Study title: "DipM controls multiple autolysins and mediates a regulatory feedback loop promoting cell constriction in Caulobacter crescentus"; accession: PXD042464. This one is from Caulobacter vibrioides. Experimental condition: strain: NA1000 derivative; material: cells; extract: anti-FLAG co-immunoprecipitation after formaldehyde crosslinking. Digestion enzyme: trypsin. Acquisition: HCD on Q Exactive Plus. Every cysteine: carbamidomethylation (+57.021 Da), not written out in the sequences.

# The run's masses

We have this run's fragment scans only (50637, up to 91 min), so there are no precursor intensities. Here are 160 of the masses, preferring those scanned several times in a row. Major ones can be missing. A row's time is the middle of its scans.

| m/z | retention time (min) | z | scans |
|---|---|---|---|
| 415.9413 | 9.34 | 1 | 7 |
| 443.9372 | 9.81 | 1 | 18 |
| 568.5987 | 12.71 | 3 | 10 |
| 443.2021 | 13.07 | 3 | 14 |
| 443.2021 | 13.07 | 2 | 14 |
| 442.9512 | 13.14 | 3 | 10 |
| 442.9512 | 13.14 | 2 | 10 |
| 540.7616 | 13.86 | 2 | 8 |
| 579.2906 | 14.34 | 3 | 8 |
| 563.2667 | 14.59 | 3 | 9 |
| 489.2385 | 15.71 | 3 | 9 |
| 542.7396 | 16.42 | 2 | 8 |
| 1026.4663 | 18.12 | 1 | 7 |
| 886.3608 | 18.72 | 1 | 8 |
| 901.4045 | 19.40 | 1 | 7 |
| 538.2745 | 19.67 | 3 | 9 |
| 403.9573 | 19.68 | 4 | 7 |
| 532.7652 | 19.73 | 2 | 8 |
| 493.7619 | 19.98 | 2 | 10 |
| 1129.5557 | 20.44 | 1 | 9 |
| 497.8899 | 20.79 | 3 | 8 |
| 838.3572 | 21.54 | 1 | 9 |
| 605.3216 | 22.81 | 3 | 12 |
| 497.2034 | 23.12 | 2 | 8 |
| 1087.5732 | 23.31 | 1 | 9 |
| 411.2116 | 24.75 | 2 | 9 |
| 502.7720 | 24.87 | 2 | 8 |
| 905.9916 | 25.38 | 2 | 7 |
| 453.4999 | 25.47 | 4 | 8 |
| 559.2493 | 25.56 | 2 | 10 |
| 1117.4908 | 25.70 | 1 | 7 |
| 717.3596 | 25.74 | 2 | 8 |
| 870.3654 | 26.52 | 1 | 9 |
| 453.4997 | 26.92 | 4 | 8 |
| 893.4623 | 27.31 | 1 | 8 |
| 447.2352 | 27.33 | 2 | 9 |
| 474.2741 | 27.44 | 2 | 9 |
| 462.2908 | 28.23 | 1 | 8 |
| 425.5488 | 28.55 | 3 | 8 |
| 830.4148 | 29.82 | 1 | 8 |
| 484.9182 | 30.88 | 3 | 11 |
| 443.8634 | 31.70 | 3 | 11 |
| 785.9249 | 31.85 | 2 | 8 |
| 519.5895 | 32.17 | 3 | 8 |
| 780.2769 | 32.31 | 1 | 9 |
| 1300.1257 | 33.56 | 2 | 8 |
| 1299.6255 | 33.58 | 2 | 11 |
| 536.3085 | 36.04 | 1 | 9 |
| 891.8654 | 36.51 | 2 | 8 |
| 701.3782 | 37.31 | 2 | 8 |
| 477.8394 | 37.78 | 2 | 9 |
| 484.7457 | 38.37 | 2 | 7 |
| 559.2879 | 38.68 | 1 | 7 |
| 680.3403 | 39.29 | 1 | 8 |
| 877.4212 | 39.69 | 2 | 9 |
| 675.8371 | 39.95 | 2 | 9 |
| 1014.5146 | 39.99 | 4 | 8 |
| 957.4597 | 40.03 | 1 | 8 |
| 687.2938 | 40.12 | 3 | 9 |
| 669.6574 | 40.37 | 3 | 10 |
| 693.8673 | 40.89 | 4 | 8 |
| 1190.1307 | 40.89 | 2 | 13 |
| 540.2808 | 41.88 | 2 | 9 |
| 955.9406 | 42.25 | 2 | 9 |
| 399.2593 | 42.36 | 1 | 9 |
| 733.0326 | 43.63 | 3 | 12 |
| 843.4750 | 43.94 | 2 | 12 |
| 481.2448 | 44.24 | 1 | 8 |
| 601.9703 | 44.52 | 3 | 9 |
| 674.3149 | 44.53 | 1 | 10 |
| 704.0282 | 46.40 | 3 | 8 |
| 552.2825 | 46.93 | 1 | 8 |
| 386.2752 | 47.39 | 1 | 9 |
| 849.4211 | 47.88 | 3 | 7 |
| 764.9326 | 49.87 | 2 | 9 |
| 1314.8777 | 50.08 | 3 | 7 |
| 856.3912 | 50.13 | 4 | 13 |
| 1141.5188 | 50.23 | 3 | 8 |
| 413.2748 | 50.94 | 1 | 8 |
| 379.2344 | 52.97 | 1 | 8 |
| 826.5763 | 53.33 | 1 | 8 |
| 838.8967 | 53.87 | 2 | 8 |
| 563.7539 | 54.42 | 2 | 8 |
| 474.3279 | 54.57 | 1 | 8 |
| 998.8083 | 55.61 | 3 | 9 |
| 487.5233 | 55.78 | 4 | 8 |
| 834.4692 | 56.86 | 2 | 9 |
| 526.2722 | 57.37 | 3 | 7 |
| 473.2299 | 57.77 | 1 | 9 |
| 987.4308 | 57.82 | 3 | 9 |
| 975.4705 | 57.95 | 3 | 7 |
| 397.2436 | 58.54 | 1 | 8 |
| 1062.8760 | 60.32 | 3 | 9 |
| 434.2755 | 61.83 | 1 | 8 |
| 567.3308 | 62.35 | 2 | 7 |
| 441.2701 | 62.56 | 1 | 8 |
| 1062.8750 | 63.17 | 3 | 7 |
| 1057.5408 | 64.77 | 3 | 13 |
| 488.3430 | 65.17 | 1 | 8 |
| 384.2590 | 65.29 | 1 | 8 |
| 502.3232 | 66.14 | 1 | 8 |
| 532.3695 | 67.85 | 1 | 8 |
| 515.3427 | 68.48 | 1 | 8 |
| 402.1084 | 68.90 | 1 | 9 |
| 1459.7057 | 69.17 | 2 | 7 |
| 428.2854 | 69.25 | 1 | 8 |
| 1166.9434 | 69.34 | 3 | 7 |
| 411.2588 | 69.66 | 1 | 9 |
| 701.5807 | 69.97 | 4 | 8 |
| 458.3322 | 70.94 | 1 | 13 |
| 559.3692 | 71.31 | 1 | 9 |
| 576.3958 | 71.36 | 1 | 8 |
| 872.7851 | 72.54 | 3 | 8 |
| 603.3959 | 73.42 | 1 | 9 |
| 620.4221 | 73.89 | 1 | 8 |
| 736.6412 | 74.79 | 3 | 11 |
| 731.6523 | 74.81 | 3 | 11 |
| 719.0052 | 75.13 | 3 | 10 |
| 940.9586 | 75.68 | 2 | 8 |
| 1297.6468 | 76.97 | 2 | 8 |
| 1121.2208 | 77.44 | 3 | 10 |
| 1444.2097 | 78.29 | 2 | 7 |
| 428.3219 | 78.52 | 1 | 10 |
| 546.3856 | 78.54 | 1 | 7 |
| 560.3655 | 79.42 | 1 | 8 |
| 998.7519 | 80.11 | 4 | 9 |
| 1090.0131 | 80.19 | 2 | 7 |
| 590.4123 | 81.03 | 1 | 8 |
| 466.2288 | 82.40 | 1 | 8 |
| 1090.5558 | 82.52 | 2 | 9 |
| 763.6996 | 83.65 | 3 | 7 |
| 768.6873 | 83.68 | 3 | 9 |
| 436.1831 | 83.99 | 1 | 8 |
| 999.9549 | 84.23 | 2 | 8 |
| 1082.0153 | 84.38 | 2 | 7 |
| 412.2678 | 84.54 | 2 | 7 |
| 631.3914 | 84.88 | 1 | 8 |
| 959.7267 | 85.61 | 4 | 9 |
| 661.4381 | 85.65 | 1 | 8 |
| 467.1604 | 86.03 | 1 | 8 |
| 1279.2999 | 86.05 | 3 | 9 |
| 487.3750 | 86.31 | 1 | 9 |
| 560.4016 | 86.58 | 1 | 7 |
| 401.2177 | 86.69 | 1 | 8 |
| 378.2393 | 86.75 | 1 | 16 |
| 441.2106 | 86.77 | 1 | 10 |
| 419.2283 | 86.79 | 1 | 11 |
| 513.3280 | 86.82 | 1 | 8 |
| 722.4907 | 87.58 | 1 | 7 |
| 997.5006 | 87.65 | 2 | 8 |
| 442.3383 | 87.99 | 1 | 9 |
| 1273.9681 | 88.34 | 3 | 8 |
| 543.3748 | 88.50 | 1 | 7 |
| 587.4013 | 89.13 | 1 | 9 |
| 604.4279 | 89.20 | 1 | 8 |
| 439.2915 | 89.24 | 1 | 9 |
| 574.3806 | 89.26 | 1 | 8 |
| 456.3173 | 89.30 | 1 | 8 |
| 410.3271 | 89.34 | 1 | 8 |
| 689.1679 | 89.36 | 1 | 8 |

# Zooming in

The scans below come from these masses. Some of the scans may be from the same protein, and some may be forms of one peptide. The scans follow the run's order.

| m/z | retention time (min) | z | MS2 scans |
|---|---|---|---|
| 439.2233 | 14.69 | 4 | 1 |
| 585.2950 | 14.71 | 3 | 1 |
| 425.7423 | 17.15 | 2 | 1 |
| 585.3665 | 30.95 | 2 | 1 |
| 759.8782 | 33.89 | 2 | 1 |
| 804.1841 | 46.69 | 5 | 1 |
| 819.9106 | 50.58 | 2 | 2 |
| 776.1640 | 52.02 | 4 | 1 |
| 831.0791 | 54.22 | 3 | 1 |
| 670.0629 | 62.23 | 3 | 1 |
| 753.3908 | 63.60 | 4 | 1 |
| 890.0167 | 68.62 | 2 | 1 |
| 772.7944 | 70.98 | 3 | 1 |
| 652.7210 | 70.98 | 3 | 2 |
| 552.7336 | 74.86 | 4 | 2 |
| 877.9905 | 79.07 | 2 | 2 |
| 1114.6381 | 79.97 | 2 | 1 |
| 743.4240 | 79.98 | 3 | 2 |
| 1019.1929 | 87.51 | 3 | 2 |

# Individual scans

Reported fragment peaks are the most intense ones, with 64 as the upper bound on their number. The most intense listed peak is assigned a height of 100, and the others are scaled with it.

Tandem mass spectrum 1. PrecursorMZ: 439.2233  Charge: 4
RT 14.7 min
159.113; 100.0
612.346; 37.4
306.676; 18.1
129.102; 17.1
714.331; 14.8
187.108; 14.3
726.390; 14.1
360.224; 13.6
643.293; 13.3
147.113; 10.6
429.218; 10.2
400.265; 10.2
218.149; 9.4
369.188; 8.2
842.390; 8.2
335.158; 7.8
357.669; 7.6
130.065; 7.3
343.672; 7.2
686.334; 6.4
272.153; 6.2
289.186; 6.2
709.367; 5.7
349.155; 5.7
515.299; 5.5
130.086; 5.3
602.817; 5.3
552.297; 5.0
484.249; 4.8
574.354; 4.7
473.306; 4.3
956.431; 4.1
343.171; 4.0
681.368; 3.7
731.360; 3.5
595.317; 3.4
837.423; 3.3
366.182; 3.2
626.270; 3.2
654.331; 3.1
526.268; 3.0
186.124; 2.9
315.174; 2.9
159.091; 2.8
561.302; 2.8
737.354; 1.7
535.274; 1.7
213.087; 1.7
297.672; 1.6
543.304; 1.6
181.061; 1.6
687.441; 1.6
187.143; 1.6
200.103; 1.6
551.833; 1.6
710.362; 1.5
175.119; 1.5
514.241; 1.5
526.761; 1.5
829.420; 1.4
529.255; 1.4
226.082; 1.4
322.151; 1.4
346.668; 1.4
Possible identities:
1. SVADRWNAQNPDRPK, 90%
Fragment ions:
129.102: y1-H2O
130.086: y1-NH3
147.113: y1
159.091: imm W
159.113: a2
187.108: b2
200.103: internal AQ
213.087: internal PD
297.672: y5-H2O 2+
306.676: y5 2+
343.171: internal ADR
369.188: internal PDR
400.265: y3
515.299: y4
529.255: internal ADRW
595.317: y5-NH3
612.346: y5
709.367: y6-NH3
726.390: y6
837.423: y7-NH3

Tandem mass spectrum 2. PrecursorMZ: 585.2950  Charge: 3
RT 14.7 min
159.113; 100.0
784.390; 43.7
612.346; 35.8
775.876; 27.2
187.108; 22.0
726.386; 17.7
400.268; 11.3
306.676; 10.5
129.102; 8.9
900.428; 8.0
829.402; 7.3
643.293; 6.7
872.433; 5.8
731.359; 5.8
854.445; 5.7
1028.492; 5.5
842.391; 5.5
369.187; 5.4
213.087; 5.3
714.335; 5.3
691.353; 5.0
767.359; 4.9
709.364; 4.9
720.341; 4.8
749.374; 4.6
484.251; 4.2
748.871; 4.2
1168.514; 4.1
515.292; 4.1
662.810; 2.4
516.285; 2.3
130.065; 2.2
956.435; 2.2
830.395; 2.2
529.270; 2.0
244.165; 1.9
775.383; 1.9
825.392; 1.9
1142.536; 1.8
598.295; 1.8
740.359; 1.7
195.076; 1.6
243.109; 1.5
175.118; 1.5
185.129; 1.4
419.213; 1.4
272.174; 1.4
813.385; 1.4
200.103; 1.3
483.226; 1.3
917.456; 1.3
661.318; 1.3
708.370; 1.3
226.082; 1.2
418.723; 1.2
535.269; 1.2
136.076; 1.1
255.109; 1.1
Same neutral mass as scan 1, in a different charge state and at about the same time. The peaks in common include scan 1's b2, y3, y4, y5, y5 2+ and y6.
Possible identities:
1. SVADRWNAQNPDRPK, 99%
Fragment ions:
129.102: y1-H2O
159.113: a2
187.108: b2
200.103: internal AQ
213.087: internal PD
243.109: internal QN
244.165: y2
306.676: y5 2+
369.187: internal PDR
400.268: y3
418.723: y7-H2O 2+
419.213: y7-NH3 2+
515.292: y4
529.270: b5
612.346: y5
691.353: y11 2+
708.370: y6-H2O
709.364: y6-NH3
726.386: y6
740.359: y12-NH3 2+
748.871: y12 2+
749.374: y12 2+ iso1
775.383: y13-H2O 2+
775.876: y13-NH3 2+
784.390: y13 2+
829.402: b7
854.445: y7
872.433: a8
900.428: b8
1028.492: b9
1142.536: b10

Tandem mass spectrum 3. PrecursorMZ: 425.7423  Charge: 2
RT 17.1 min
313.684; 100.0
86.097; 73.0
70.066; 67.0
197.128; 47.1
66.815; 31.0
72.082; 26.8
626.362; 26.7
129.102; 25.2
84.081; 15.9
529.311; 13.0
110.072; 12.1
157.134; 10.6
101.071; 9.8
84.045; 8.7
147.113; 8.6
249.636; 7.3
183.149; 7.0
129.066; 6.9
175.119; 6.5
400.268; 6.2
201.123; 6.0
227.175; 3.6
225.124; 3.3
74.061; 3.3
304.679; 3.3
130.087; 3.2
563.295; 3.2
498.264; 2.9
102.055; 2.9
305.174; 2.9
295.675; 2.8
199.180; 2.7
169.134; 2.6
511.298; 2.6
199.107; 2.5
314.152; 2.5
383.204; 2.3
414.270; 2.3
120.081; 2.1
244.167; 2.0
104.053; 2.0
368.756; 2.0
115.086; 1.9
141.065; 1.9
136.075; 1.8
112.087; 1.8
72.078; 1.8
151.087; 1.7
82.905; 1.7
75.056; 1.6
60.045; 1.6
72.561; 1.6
Possible identities:
1. [Gln->pyro-Glu]-QIPERPK, 99%
Fragment ions:
70.066: imm P
84.045: a1
84.081: imm K-NH3
86.097: imm L/I
101.071: imm Q
102.055: imm E
112.087: imm R-NH3
129.102: y1-H2O
130.087: y1-NH3
147.113: y1
197.128: a2
225.124: b2
244.167: y2
304.679: y5-H2O 2+
305.174: y5-NH3 2+
313.684: y5 2+
383.204: internal PER
400.268: y3
511.298: y4-H2O
529.311: y4
626.362: y5

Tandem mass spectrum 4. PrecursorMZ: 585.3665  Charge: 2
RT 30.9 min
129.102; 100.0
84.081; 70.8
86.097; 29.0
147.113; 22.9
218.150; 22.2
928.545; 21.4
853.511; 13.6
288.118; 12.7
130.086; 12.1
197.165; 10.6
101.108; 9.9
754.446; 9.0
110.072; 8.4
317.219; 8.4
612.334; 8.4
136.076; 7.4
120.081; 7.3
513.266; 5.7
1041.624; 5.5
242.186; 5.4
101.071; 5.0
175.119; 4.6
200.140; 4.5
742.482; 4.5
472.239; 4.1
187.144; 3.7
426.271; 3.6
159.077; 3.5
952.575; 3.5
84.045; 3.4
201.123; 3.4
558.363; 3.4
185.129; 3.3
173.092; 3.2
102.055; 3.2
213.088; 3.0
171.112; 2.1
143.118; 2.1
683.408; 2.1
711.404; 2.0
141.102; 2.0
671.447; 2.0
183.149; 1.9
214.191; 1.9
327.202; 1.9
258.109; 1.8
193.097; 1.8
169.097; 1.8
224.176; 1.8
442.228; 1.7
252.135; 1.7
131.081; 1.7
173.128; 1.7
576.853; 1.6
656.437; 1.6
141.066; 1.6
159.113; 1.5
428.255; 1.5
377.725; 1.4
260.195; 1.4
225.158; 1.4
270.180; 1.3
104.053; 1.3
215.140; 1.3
Possible identities:
1. KIGEALAAVVAK, 99%
Fragment ions:
84.045: imm E-H2O
84.081: imm K-NH3
86.097: imm L/I
101.108: a1
102.055: imm E
129.102: y1-H2O
130.086: y1-NH3
147.113: y1
200.140: y2-H2O
201.123: y2-NH3
214.191: a2
218.150: y2
224.176: b2-H2O
225.158: b2-NH3
242.186: b2
258.109: internal GEA
270.180: internal AVV
317.219: y3
327.202: internal ALAA
377.725: b8 2+
428.255: b4
558.363: y6
576.853: prec-NH3 2+
671.447: y7
683.408: b7
742.482: y8
754.446: b8
853.511: b9
928.545: y10
952.575: b10
1041.624: y11

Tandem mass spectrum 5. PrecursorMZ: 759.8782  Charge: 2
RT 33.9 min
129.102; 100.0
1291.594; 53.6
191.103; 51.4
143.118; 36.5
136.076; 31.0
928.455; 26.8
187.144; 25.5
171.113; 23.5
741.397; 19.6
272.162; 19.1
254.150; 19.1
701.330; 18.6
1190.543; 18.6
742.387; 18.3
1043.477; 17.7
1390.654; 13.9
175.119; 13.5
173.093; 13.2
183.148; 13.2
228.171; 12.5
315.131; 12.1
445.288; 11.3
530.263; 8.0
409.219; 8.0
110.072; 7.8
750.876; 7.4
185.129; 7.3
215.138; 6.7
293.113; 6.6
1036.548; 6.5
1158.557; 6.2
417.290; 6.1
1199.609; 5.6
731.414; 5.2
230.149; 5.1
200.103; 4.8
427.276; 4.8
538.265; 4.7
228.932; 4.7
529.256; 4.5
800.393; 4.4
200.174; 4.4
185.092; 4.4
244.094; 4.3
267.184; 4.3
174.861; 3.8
Possible identities:
1. KVTFDQVYEAYR, 90%
Fragment ions:
136.076: imm Y
175.119: y1
200.174: a2
228.171: b2
409.219: y3
538.265: y4
701.330: y5
750.876: prec-H2O 2+
800.393: y6
928.455: y7
1043.477: y8
1190.543: y9
1291.594: y10
1390.654: y11

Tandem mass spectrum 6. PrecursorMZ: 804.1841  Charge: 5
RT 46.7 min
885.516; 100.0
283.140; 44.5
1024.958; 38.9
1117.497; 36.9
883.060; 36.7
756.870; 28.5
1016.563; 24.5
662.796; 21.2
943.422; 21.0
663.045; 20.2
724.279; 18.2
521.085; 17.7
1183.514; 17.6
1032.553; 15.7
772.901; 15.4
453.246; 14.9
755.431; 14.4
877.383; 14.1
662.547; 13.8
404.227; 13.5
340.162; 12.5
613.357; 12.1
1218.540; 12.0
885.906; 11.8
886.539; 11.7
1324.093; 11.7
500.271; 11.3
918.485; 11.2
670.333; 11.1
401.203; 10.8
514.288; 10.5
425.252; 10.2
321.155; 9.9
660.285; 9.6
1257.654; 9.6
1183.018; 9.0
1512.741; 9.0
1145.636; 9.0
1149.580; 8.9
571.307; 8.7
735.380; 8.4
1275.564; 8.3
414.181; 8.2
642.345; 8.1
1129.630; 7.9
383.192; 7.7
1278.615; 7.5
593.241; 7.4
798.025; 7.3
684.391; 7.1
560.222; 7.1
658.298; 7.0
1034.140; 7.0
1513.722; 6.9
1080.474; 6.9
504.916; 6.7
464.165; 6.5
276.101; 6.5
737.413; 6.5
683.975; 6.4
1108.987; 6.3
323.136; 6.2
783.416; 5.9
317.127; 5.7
Possible identities:
1. IADTLVAAYPNAGLPNAMGQYDEEPHETGHALHEWAK, 99%
Fragment ions:
283.140: internal PNA
317.127: internal NAM
340.162: internal PNAG
383.192: b4-H2O
401.203: b4
404.227: y3
414.181: internal PNAM
453.246: internal PNAGL
504.916: y13 3+
514.288: b5
613.357: b6
670.333: y5
684.391: b7
737.413: b8-H2O
755.431: b8
756.870: y13 2+
783.416: y6
883.060: y23 3+
885.906: y15 2+
918.485: b9
943.422: y16 2+
1024.958: y17 2+
1080.474: y18-NH3 2+
1108.987: y19-NH3 2+
1117.497: y19 2+
1149.580: y10
1183.018: y20 2+
1183.514: y20 2+ iso1
1218.540: y21 2+
1257.654: b13
1275.564: y22 2+
1278.615: y11
1324.093: y23 2+
1512.741: y13
Likely interfering peptide: GM[Oxidation]MQLM[Oxidation]PATASLVAR (2+), giving b4 464.165, b6 724.279, y9 885.516, y10 1032.553, y11 1145.636

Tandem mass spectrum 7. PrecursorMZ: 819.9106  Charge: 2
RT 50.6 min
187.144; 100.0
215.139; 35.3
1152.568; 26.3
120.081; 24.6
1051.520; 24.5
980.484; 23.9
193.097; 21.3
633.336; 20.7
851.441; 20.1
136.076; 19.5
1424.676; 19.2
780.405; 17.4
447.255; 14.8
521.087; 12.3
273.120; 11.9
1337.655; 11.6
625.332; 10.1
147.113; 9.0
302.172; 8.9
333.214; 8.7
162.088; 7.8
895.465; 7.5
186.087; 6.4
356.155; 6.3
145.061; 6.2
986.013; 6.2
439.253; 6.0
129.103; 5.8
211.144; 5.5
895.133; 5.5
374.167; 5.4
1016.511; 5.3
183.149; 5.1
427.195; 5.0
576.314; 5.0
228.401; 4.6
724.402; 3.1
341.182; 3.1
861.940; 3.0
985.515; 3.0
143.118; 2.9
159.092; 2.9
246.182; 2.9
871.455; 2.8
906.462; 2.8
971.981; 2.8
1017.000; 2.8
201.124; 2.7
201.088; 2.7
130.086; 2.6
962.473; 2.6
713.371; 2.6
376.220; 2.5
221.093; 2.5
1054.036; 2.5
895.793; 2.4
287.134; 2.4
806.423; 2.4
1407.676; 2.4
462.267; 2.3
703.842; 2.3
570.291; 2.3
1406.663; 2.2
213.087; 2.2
Possible identities:
1. TLSGQTAEAFWNSVK, 99%
Fragment ions:
120.081: imm F
129.103: y1-H2O
130.086: y1-NH3
145.061: internal SG
147.113: y1
159.092: imm W
186.087: internal GQ
187.144: a2
201.088: internal AE
201.124: internal LS
215.139: b2
246.182: y2
273.120: internal SGQ
287.134: internal GQT
302.172: b3
333.214: y3
341.182: b4-H2O
374.167: internal SGQT
447.255: y4
570.291: b6-H2O
633.336: y5
703.842: y13-H2O 2+
780.405: y6
851.441: y7
962.473: y8-H2O
980.484: y8
1051.520: y9
1152.568: y10
1337.655: y12
1406.663: y13-H2O
1407.676: y13-H2O iso1
1424.676: y13

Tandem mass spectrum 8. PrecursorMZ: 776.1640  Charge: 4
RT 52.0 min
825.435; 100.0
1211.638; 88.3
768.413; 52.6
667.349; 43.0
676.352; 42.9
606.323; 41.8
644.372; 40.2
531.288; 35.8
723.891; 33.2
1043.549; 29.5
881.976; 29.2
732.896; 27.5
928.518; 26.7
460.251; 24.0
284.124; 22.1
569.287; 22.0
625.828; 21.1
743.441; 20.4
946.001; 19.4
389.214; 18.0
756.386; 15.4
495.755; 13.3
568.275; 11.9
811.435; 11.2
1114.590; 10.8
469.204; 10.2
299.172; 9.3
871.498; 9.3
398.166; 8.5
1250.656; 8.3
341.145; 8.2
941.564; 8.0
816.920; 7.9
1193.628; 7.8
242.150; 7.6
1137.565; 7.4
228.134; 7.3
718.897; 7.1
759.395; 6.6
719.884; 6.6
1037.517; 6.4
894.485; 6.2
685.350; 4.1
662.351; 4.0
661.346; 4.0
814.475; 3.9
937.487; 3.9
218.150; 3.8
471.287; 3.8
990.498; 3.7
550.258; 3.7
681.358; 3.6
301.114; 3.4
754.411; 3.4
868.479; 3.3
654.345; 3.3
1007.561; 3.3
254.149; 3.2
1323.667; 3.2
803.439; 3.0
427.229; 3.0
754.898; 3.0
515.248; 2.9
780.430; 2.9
Possible identities:
1. KAGEEGLAPHFITIANIQPADGGAVIAAGNAK, 99%
Fragment ions:
218.150: y2
228.134: internal NI
242.150: internal IQ
284.124: internal PAD
299.172: internal IAN
301.114: internal ADGG
341.145: internal PADG
389.214: y4
398.166: internal PADGG
427.229: b9 2+
460.251: y5
469.204: internal PADGGA
495.755: b10 2+
515.248: b5
531.288: y6
569.287: b11 2+
606.323: y14 2+
625.828: b12 2+
644.372: y7
661.346: y15-H2O 2+
676.352: b13 2+
685.350: b7
723.891: b14-H2O 2+
732.896: b14 2+
743.441: y8
756.386: b8
768.413: b15 2+
814.475: y9
816.920: b16-NH3 2+
825.435: b16 2+
871.498: y10
881.976: b17 2+
928.518: y11
937.487: b18-NH3 2+
946.001: b18 2+
990.498: b10
1043.549: y12
1114.590: y13
1137.565: b11
1193.628: y14-H2O
1211.638: y14
1250.656: b12

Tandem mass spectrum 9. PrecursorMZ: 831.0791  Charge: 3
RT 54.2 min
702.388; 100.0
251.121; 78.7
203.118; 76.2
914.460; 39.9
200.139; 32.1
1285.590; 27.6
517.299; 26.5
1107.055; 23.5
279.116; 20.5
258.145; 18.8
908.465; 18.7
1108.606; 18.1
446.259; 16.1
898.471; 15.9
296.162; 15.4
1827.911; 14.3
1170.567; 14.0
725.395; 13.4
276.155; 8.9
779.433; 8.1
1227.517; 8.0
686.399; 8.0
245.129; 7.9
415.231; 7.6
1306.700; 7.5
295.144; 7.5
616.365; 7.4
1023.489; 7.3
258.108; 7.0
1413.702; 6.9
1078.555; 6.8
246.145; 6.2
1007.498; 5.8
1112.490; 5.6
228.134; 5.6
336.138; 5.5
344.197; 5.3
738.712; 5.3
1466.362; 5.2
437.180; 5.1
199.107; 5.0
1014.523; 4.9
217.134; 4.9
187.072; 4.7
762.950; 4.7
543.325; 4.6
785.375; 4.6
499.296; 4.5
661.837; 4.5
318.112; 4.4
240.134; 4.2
Possible identities:
1. FMGEAKPFVAKDFDEYVAGLEK, 99%
Fragment ions:
187.072: internal GE
200.139: internal AK
217.134: internal PF-CO
228.134: internal VAG
245.129: internal PF
251.121: a2
258.108: internal GEA
258.145: y2-H2O
276.155: y2
279.116: b2
318.112: internal MGE
336.138: b3
344.197: internal PFV
415.231: internal PFVA
446.259: y4
517.299: y5
543.325: internal PFVAK
616.365: y6
779.433: y7
908.465: y8
914.460: y16 2+
1007.498: b9
1023.489: y9
1107.055: y20 2+
1170.567: y10
1285.590: y11
1413.702: y12
1827.911: y16

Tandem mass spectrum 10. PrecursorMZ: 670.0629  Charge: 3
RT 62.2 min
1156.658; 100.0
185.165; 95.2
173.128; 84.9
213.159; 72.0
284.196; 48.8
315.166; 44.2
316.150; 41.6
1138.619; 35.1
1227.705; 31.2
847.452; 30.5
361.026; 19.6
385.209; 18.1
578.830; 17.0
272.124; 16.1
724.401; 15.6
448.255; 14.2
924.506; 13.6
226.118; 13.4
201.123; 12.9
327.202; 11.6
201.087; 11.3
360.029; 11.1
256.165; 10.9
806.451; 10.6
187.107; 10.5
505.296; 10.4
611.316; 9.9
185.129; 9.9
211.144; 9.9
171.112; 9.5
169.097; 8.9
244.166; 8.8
Possible identities:
1. IVALAAEIAPLVGADVEKTK, 90%
Fragment ions:
169.097: internal AP
171.112: internal VA
185.129: internal AL
185.165: a2
201.087: internal AE
211.144: internal PL
213.159: b2
256.165: internal ALA
272.124: internal AAE
284.196: b3
327.202: internal ALAA
385.209: internal LAAE
505.296: y4
578.830: y11 2+
806.451: y16 2+
847.452: y8
1156.658: y11
1227.705: y12

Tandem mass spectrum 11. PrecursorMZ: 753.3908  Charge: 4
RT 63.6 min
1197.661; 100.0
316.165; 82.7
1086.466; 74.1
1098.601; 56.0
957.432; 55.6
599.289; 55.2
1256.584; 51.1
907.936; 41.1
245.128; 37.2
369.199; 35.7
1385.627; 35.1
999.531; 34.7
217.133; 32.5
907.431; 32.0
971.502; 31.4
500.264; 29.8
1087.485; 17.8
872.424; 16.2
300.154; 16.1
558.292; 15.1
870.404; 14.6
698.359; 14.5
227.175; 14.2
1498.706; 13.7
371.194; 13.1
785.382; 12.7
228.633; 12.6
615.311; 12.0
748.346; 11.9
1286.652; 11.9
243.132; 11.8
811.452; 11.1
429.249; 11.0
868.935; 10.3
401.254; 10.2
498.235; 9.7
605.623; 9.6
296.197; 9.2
Possible identities:
1. ILCVLDREVVPFAIEGIESGDVTEGHR, 99%
Fragment ions:
217.133: internal PF-CO
227.175: b2
243.132: internal IE
245.128: internal PF
296.197: internal VVP
300.154: y5 2+
316.165: internal PFA
369.199: y3
371.194: internal AIEG
429.249: internal PFAI
498.235: y4
500.264: b8 2+
558.292: internal PFAIE
599.289: y5
615.311: internal PFAIEG
698.359: y6
785.382: y15 2+
870.404: y8
907.431: y17 2+
907.936: y17 2+ iso1
957.432: y9
999.531: b8
1086.466: y10
1098.601: b9
1197.661: b10
1256.584: y12
1385.627: y13
1498.706: y14

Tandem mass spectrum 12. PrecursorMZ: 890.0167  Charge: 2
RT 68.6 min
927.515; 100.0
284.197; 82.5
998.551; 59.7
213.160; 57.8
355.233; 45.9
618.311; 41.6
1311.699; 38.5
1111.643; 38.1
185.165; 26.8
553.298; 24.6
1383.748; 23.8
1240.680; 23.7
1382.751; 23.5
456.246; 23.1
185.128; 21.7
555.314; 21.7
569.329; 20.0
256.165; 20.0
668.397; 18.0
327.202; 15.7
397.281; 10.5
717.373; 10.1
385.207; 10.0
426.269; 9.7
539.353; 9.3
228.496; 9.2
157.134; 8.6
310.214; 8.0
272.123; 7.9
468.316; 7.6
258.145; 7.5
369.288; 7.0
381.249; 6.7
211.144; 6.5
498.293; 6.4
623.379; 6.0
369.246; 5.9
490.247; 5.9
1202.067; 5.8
Relative to scan 10, this peptide measures about 229.15 Da lighter. Shared peaks include that scan's b2 and b3. Moved by the same mass: scan 10's y8 to 618.311 (y6 here), y11 to 927.515 (y9 here), y12 to 998.551 (y10 here).
Possible identities:
1. IVALAAEIAPLVGADVEK, 99%
Fragment ions:
157.134: internal AL-CO
185.128: internal AL
185.165: a2
211.144: internal PL
213.160: b2
256.165: internal ALA
258.145: y2-H2O
272.123: internal AAE
284.197: b3
310.214: internal PLV
327.202: internal ALAA
355.233: internal VALA
369.288: a4
381.249: internal APLV
385.207: internal LAAE
397.281: b4
468.316: b5
490.247: y4
539.353: b6
553.298: internal PLVGAD
618.311: y6
668.397: b7
717.373: y7
927.515: y9
998.551: y10
1111.643: y11
1240.680: y12
1311.699: y13
1382.751: y14
1383.748: y14 iso1

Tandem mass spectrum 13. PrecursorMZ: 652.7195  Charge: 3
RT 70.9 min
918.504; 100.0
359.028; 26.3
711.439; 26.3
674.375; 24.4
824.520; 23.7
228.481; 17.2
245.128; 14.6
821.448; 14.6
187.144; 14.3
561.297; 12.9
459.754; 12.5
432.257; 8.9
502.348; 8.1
Possible identities:
1. TLKPGITILTPFLETVGR, 90%
Fragment ions:
187.144: a2
245.128: internal PF
432.257: y4
459.754: y8 2+
561.297: y5
674.375: y6
711.439: b7
821.448: y7
824.520: b8
918.504: y8

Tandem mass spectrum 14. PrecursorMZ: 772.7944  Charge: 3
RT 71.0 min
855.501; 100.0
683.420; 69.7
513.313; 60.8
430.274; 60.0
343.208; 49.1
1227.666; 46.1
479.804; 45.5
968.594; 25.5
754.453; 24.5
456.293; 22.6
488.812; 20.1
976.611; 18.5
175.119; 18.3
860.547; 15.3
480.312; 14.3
Possible identities:
1. AAPKPVVITVLGDSITAGLGLPAR, 90%
Fragment ions:
175.119: y1
343.208: y3
430.274: b9-H2O 2+
456.293: y4
479.804: b10-H2O 2+
488.812: b10 2+
513.313: y5
683.420: y7
754.453: y8
855.501: y9
968.594: y10
976.611: b10
1227.666: y13

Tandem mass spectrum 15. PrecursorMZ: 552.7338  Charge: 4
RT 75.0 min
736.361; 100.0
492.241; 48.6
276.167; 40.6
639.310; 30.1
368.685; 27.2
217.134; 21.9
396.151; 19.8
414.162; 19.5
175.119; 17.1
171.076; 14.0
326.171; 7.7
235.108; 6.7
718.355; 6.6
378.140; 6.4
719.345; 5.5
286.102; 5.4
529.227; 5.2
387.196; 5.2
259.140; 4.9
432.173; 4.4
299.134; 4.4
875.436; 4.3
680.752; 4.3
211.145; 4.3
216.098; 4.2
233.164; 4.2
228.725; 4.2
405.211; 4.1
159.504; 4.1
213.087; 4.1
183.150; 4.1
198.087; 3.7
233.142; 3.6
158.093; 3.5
Possible identities: not identified

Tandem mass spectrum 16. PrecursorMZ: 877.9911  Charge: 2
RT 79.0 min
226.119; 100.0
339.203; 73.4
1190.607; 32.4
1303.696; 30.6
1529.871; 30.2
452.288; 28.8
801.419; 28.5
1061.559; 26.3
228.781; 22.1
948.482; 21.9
Possible identities:
1. PQLLLELFSEEIPAR, 99%
Fragment ions:
226.119: b2
339.203: b3
452.288: b4
801.419: y7
948.482: y8
1061.559: y9
1190.607: y10
1303.696: y11
1529.871: y13

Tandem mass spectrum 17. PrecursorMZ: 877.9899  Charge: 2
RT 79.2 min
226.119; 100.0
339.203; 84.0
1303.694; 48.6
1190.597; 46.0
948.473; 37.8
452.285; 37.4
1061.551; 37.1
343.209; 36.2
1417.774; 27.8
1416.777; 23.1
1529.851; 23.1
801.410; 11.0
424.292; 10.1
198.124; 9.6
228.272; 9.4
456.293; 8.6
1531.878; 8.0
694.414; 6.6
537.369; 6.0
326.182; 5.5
The same precursor as scan 16 and at about the same time. The peaks in common include that scan's b3, b4, y7, y8, y9, y10, y11 and y13.
Possible identities:
1. PQLLLELFSEEIPAR, 99%
Fragment ions:
198.124: a2
226.119: b2
326.182: y3-NH3
339.203: b3
343.209: y3
424.292: a4
452.285: b4
456.293: y4
694.414: b6
801.410: y7
948.473: y8
1061.551: y9
1190.597: y10
1303.694: y11
1416.777: y12
1417.774: y12 iso1
1529.851: y13

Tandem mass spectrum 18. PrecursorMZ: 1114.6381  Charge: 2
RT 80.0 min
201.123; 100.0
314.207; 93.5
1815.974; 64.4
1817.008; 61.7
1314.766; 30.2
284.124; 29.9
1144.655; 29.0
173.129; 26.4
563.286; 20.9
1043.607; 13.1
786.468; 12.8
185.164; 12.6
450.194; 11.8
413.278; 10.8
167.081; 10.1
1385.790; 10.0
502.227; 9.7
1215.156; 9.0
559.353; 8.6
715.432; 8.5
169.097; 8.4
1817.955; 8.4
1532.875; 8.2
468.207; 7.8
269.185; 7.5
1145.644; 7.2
Possible identities:
1. TVIVPADFAGLTGTVAGVGELIK, 90%
Fragment ions:
169.097: internal PA
173.129: a2
201.123: b2
284.124: internal PAD
314.207: b3
413.278: b4
502.227: internal PADFA
559.353: y5
715.432: y7
786.468: y8
1043.607: y11
1144.655: y12
1314.766: y14
1385.790: y15
1532.875: y16
1815.974: y19

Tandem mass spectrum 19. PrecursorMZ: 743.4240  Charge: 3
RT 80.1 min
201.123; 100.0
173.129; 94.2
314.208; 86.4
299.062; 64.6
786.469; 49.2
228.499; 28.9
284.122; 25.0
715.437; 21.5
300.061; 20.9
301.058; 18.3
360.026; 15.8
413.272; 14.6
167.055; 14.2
The same neutral mass as scan 18, in a different charge state and at about the same time. Recurring here: that scan's b2, b3, b4, y7 and y8.
Possible identities:
1. TVIVPADFAGLTGTVAGVGELIK, 60%
Fragment ions:
173.129: a2
201.123: b2
284.122: internal PAD
314.208: b3
413.272: b4
715.437: y7
786.469: y8

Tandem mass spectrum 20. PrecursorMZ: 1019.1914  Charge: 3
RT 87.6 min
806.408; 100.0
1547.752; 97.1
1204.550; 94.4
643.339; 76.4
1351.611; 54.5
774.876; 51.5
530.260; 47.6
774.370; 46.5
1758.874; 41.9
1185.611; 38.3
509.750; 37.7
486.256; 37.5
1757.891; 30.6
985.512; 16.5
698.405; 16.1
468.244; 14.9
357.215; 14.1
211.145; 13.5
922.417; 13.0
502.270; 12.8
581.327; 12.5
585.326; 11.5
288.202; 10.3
Possible identities:
1. VSAVEVLSEAAELPLPVFGEPDYPEEIR, 99%
Fragment ions:
211.145: internal LP
288.202: y2
357.215: b4
468.244: b5-H2O
486.256: b5
509.750: y8 2+
530.260: internal PVFGE
585.326: b6
643.339: y5
698.405: b7
774.370: y13 2+
774.876: y13 2+ iso1
806.408: y6
985.512: b10
1185.611: b12
1204.550: y10
1351.611: y11
1547.752: y13
1757.891: y15

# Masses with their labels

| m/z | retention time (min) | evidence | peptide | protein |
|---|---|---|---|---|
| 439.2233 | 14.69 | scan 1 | SVADRWNAQNPDRPK | Methionine synthase (A0A0H3CBH9) |
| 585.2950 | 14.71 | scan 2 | SVADRWNAQNPDRPK | Methionine synthase (A0A0H3CBH9) |
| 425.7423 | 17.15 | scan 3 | [Gln->pyro-Glu]-QIPERPK | Methionine synthase (A0A0H3CBH9) |
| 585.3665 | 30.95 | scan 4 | KIGEALAAVVAK | Acyl-CoA thioesterase I/lysophospholipase (A0A0H3C7J0) |
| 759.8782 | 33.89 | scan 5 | KVTFDQVYEAYR | Methionine synthase (A0A0H3CBH9) |
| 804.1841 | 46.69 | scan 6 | IADTLVAAYPNAGLPNAMGQYDEEPHETGHALHEWAK | Methionine synthase (A0A0H3CBH9) |
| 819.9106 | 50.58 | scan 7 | TLSGQTAEAFWNSVK | Methionine synthase (A0A0H3CBH9) |
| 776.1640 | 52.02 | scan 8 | KAGEEGLAPHFITIANIQPADGGAVIAAGNAK | glyS |
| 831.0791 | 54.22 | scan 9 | FMGEAKPFVAKDFDEYVAGLEK | glyS |
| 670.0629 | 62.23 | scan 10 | IVALAAEIAPLVGADVEKTK | glyS |
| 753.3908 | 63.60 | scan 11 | ILCVLDREVVPFAIEGIESGDVTEGHR | glyS |
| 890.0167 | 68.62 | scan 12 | IVALAAEIAPLVGADVEK | glyS |
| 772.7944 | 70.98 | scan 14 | AAPKPVVITVLGDSITAGLGLPAR | Acyl-CoA thioesterase I/lysophospholipase (A0A0H3C7J0) |
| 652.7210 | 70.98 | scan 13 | TLKPGITILTPFLETVGR | Protein QmcA (A0A0H3CDE5) |
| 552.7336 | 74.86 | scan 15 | unknown | - |
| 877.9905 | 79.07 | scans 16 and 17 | PQLLLELFSEEIPAR | glyS |
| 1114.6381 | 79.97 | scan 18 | TVIVPADFAGLTGTVAGVGELIK | Protein QmcA (A0A0H3CDE5) |
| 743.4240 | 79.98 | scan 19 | TVIVPADFAGLTGTVAGVGELIK (uncertain) | Protein QmcA (A0A0H3CDE5), if the peptide is right |
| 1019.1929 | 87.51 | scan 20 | VSAVEVLSEAAELPLPVFGEPDYPEEIR | aspS |

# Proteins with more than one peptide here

- Scans 1, 2, 3, 5, 6 and 7: 5 peptides of Methionine synthase (CCNA_02222, A0A0H3CBH9). These scans cover residues 120-134, 160-171, 229-243, 271-307 and 339-345 of its 358 residues.
- Scans 4 and 14: 2 peptides of Acyl-CoA thioesterase I/lysophospholipase (CCNA_01836, A0A0H3C7J0). These scans cover residues 26-49 and 196-207 of its 210 residues.
- Scans 8, 9, 10, 11, 12, 16 and 17: 6 peptides of Glycine--tRNA ligase beta subunit (glyS, A0A0H3C804). These scans cover residues 2-16, 151-199, 279-310 and 357-376 of its 692 residues.
- Scans 13 and 18: 2 peptides of Protein QmcA (CCNA_03485, A0A0H3CDE5). These scans cover residues 41-58 and 275-297 of its 324 residues. Scan 19 may belong here too.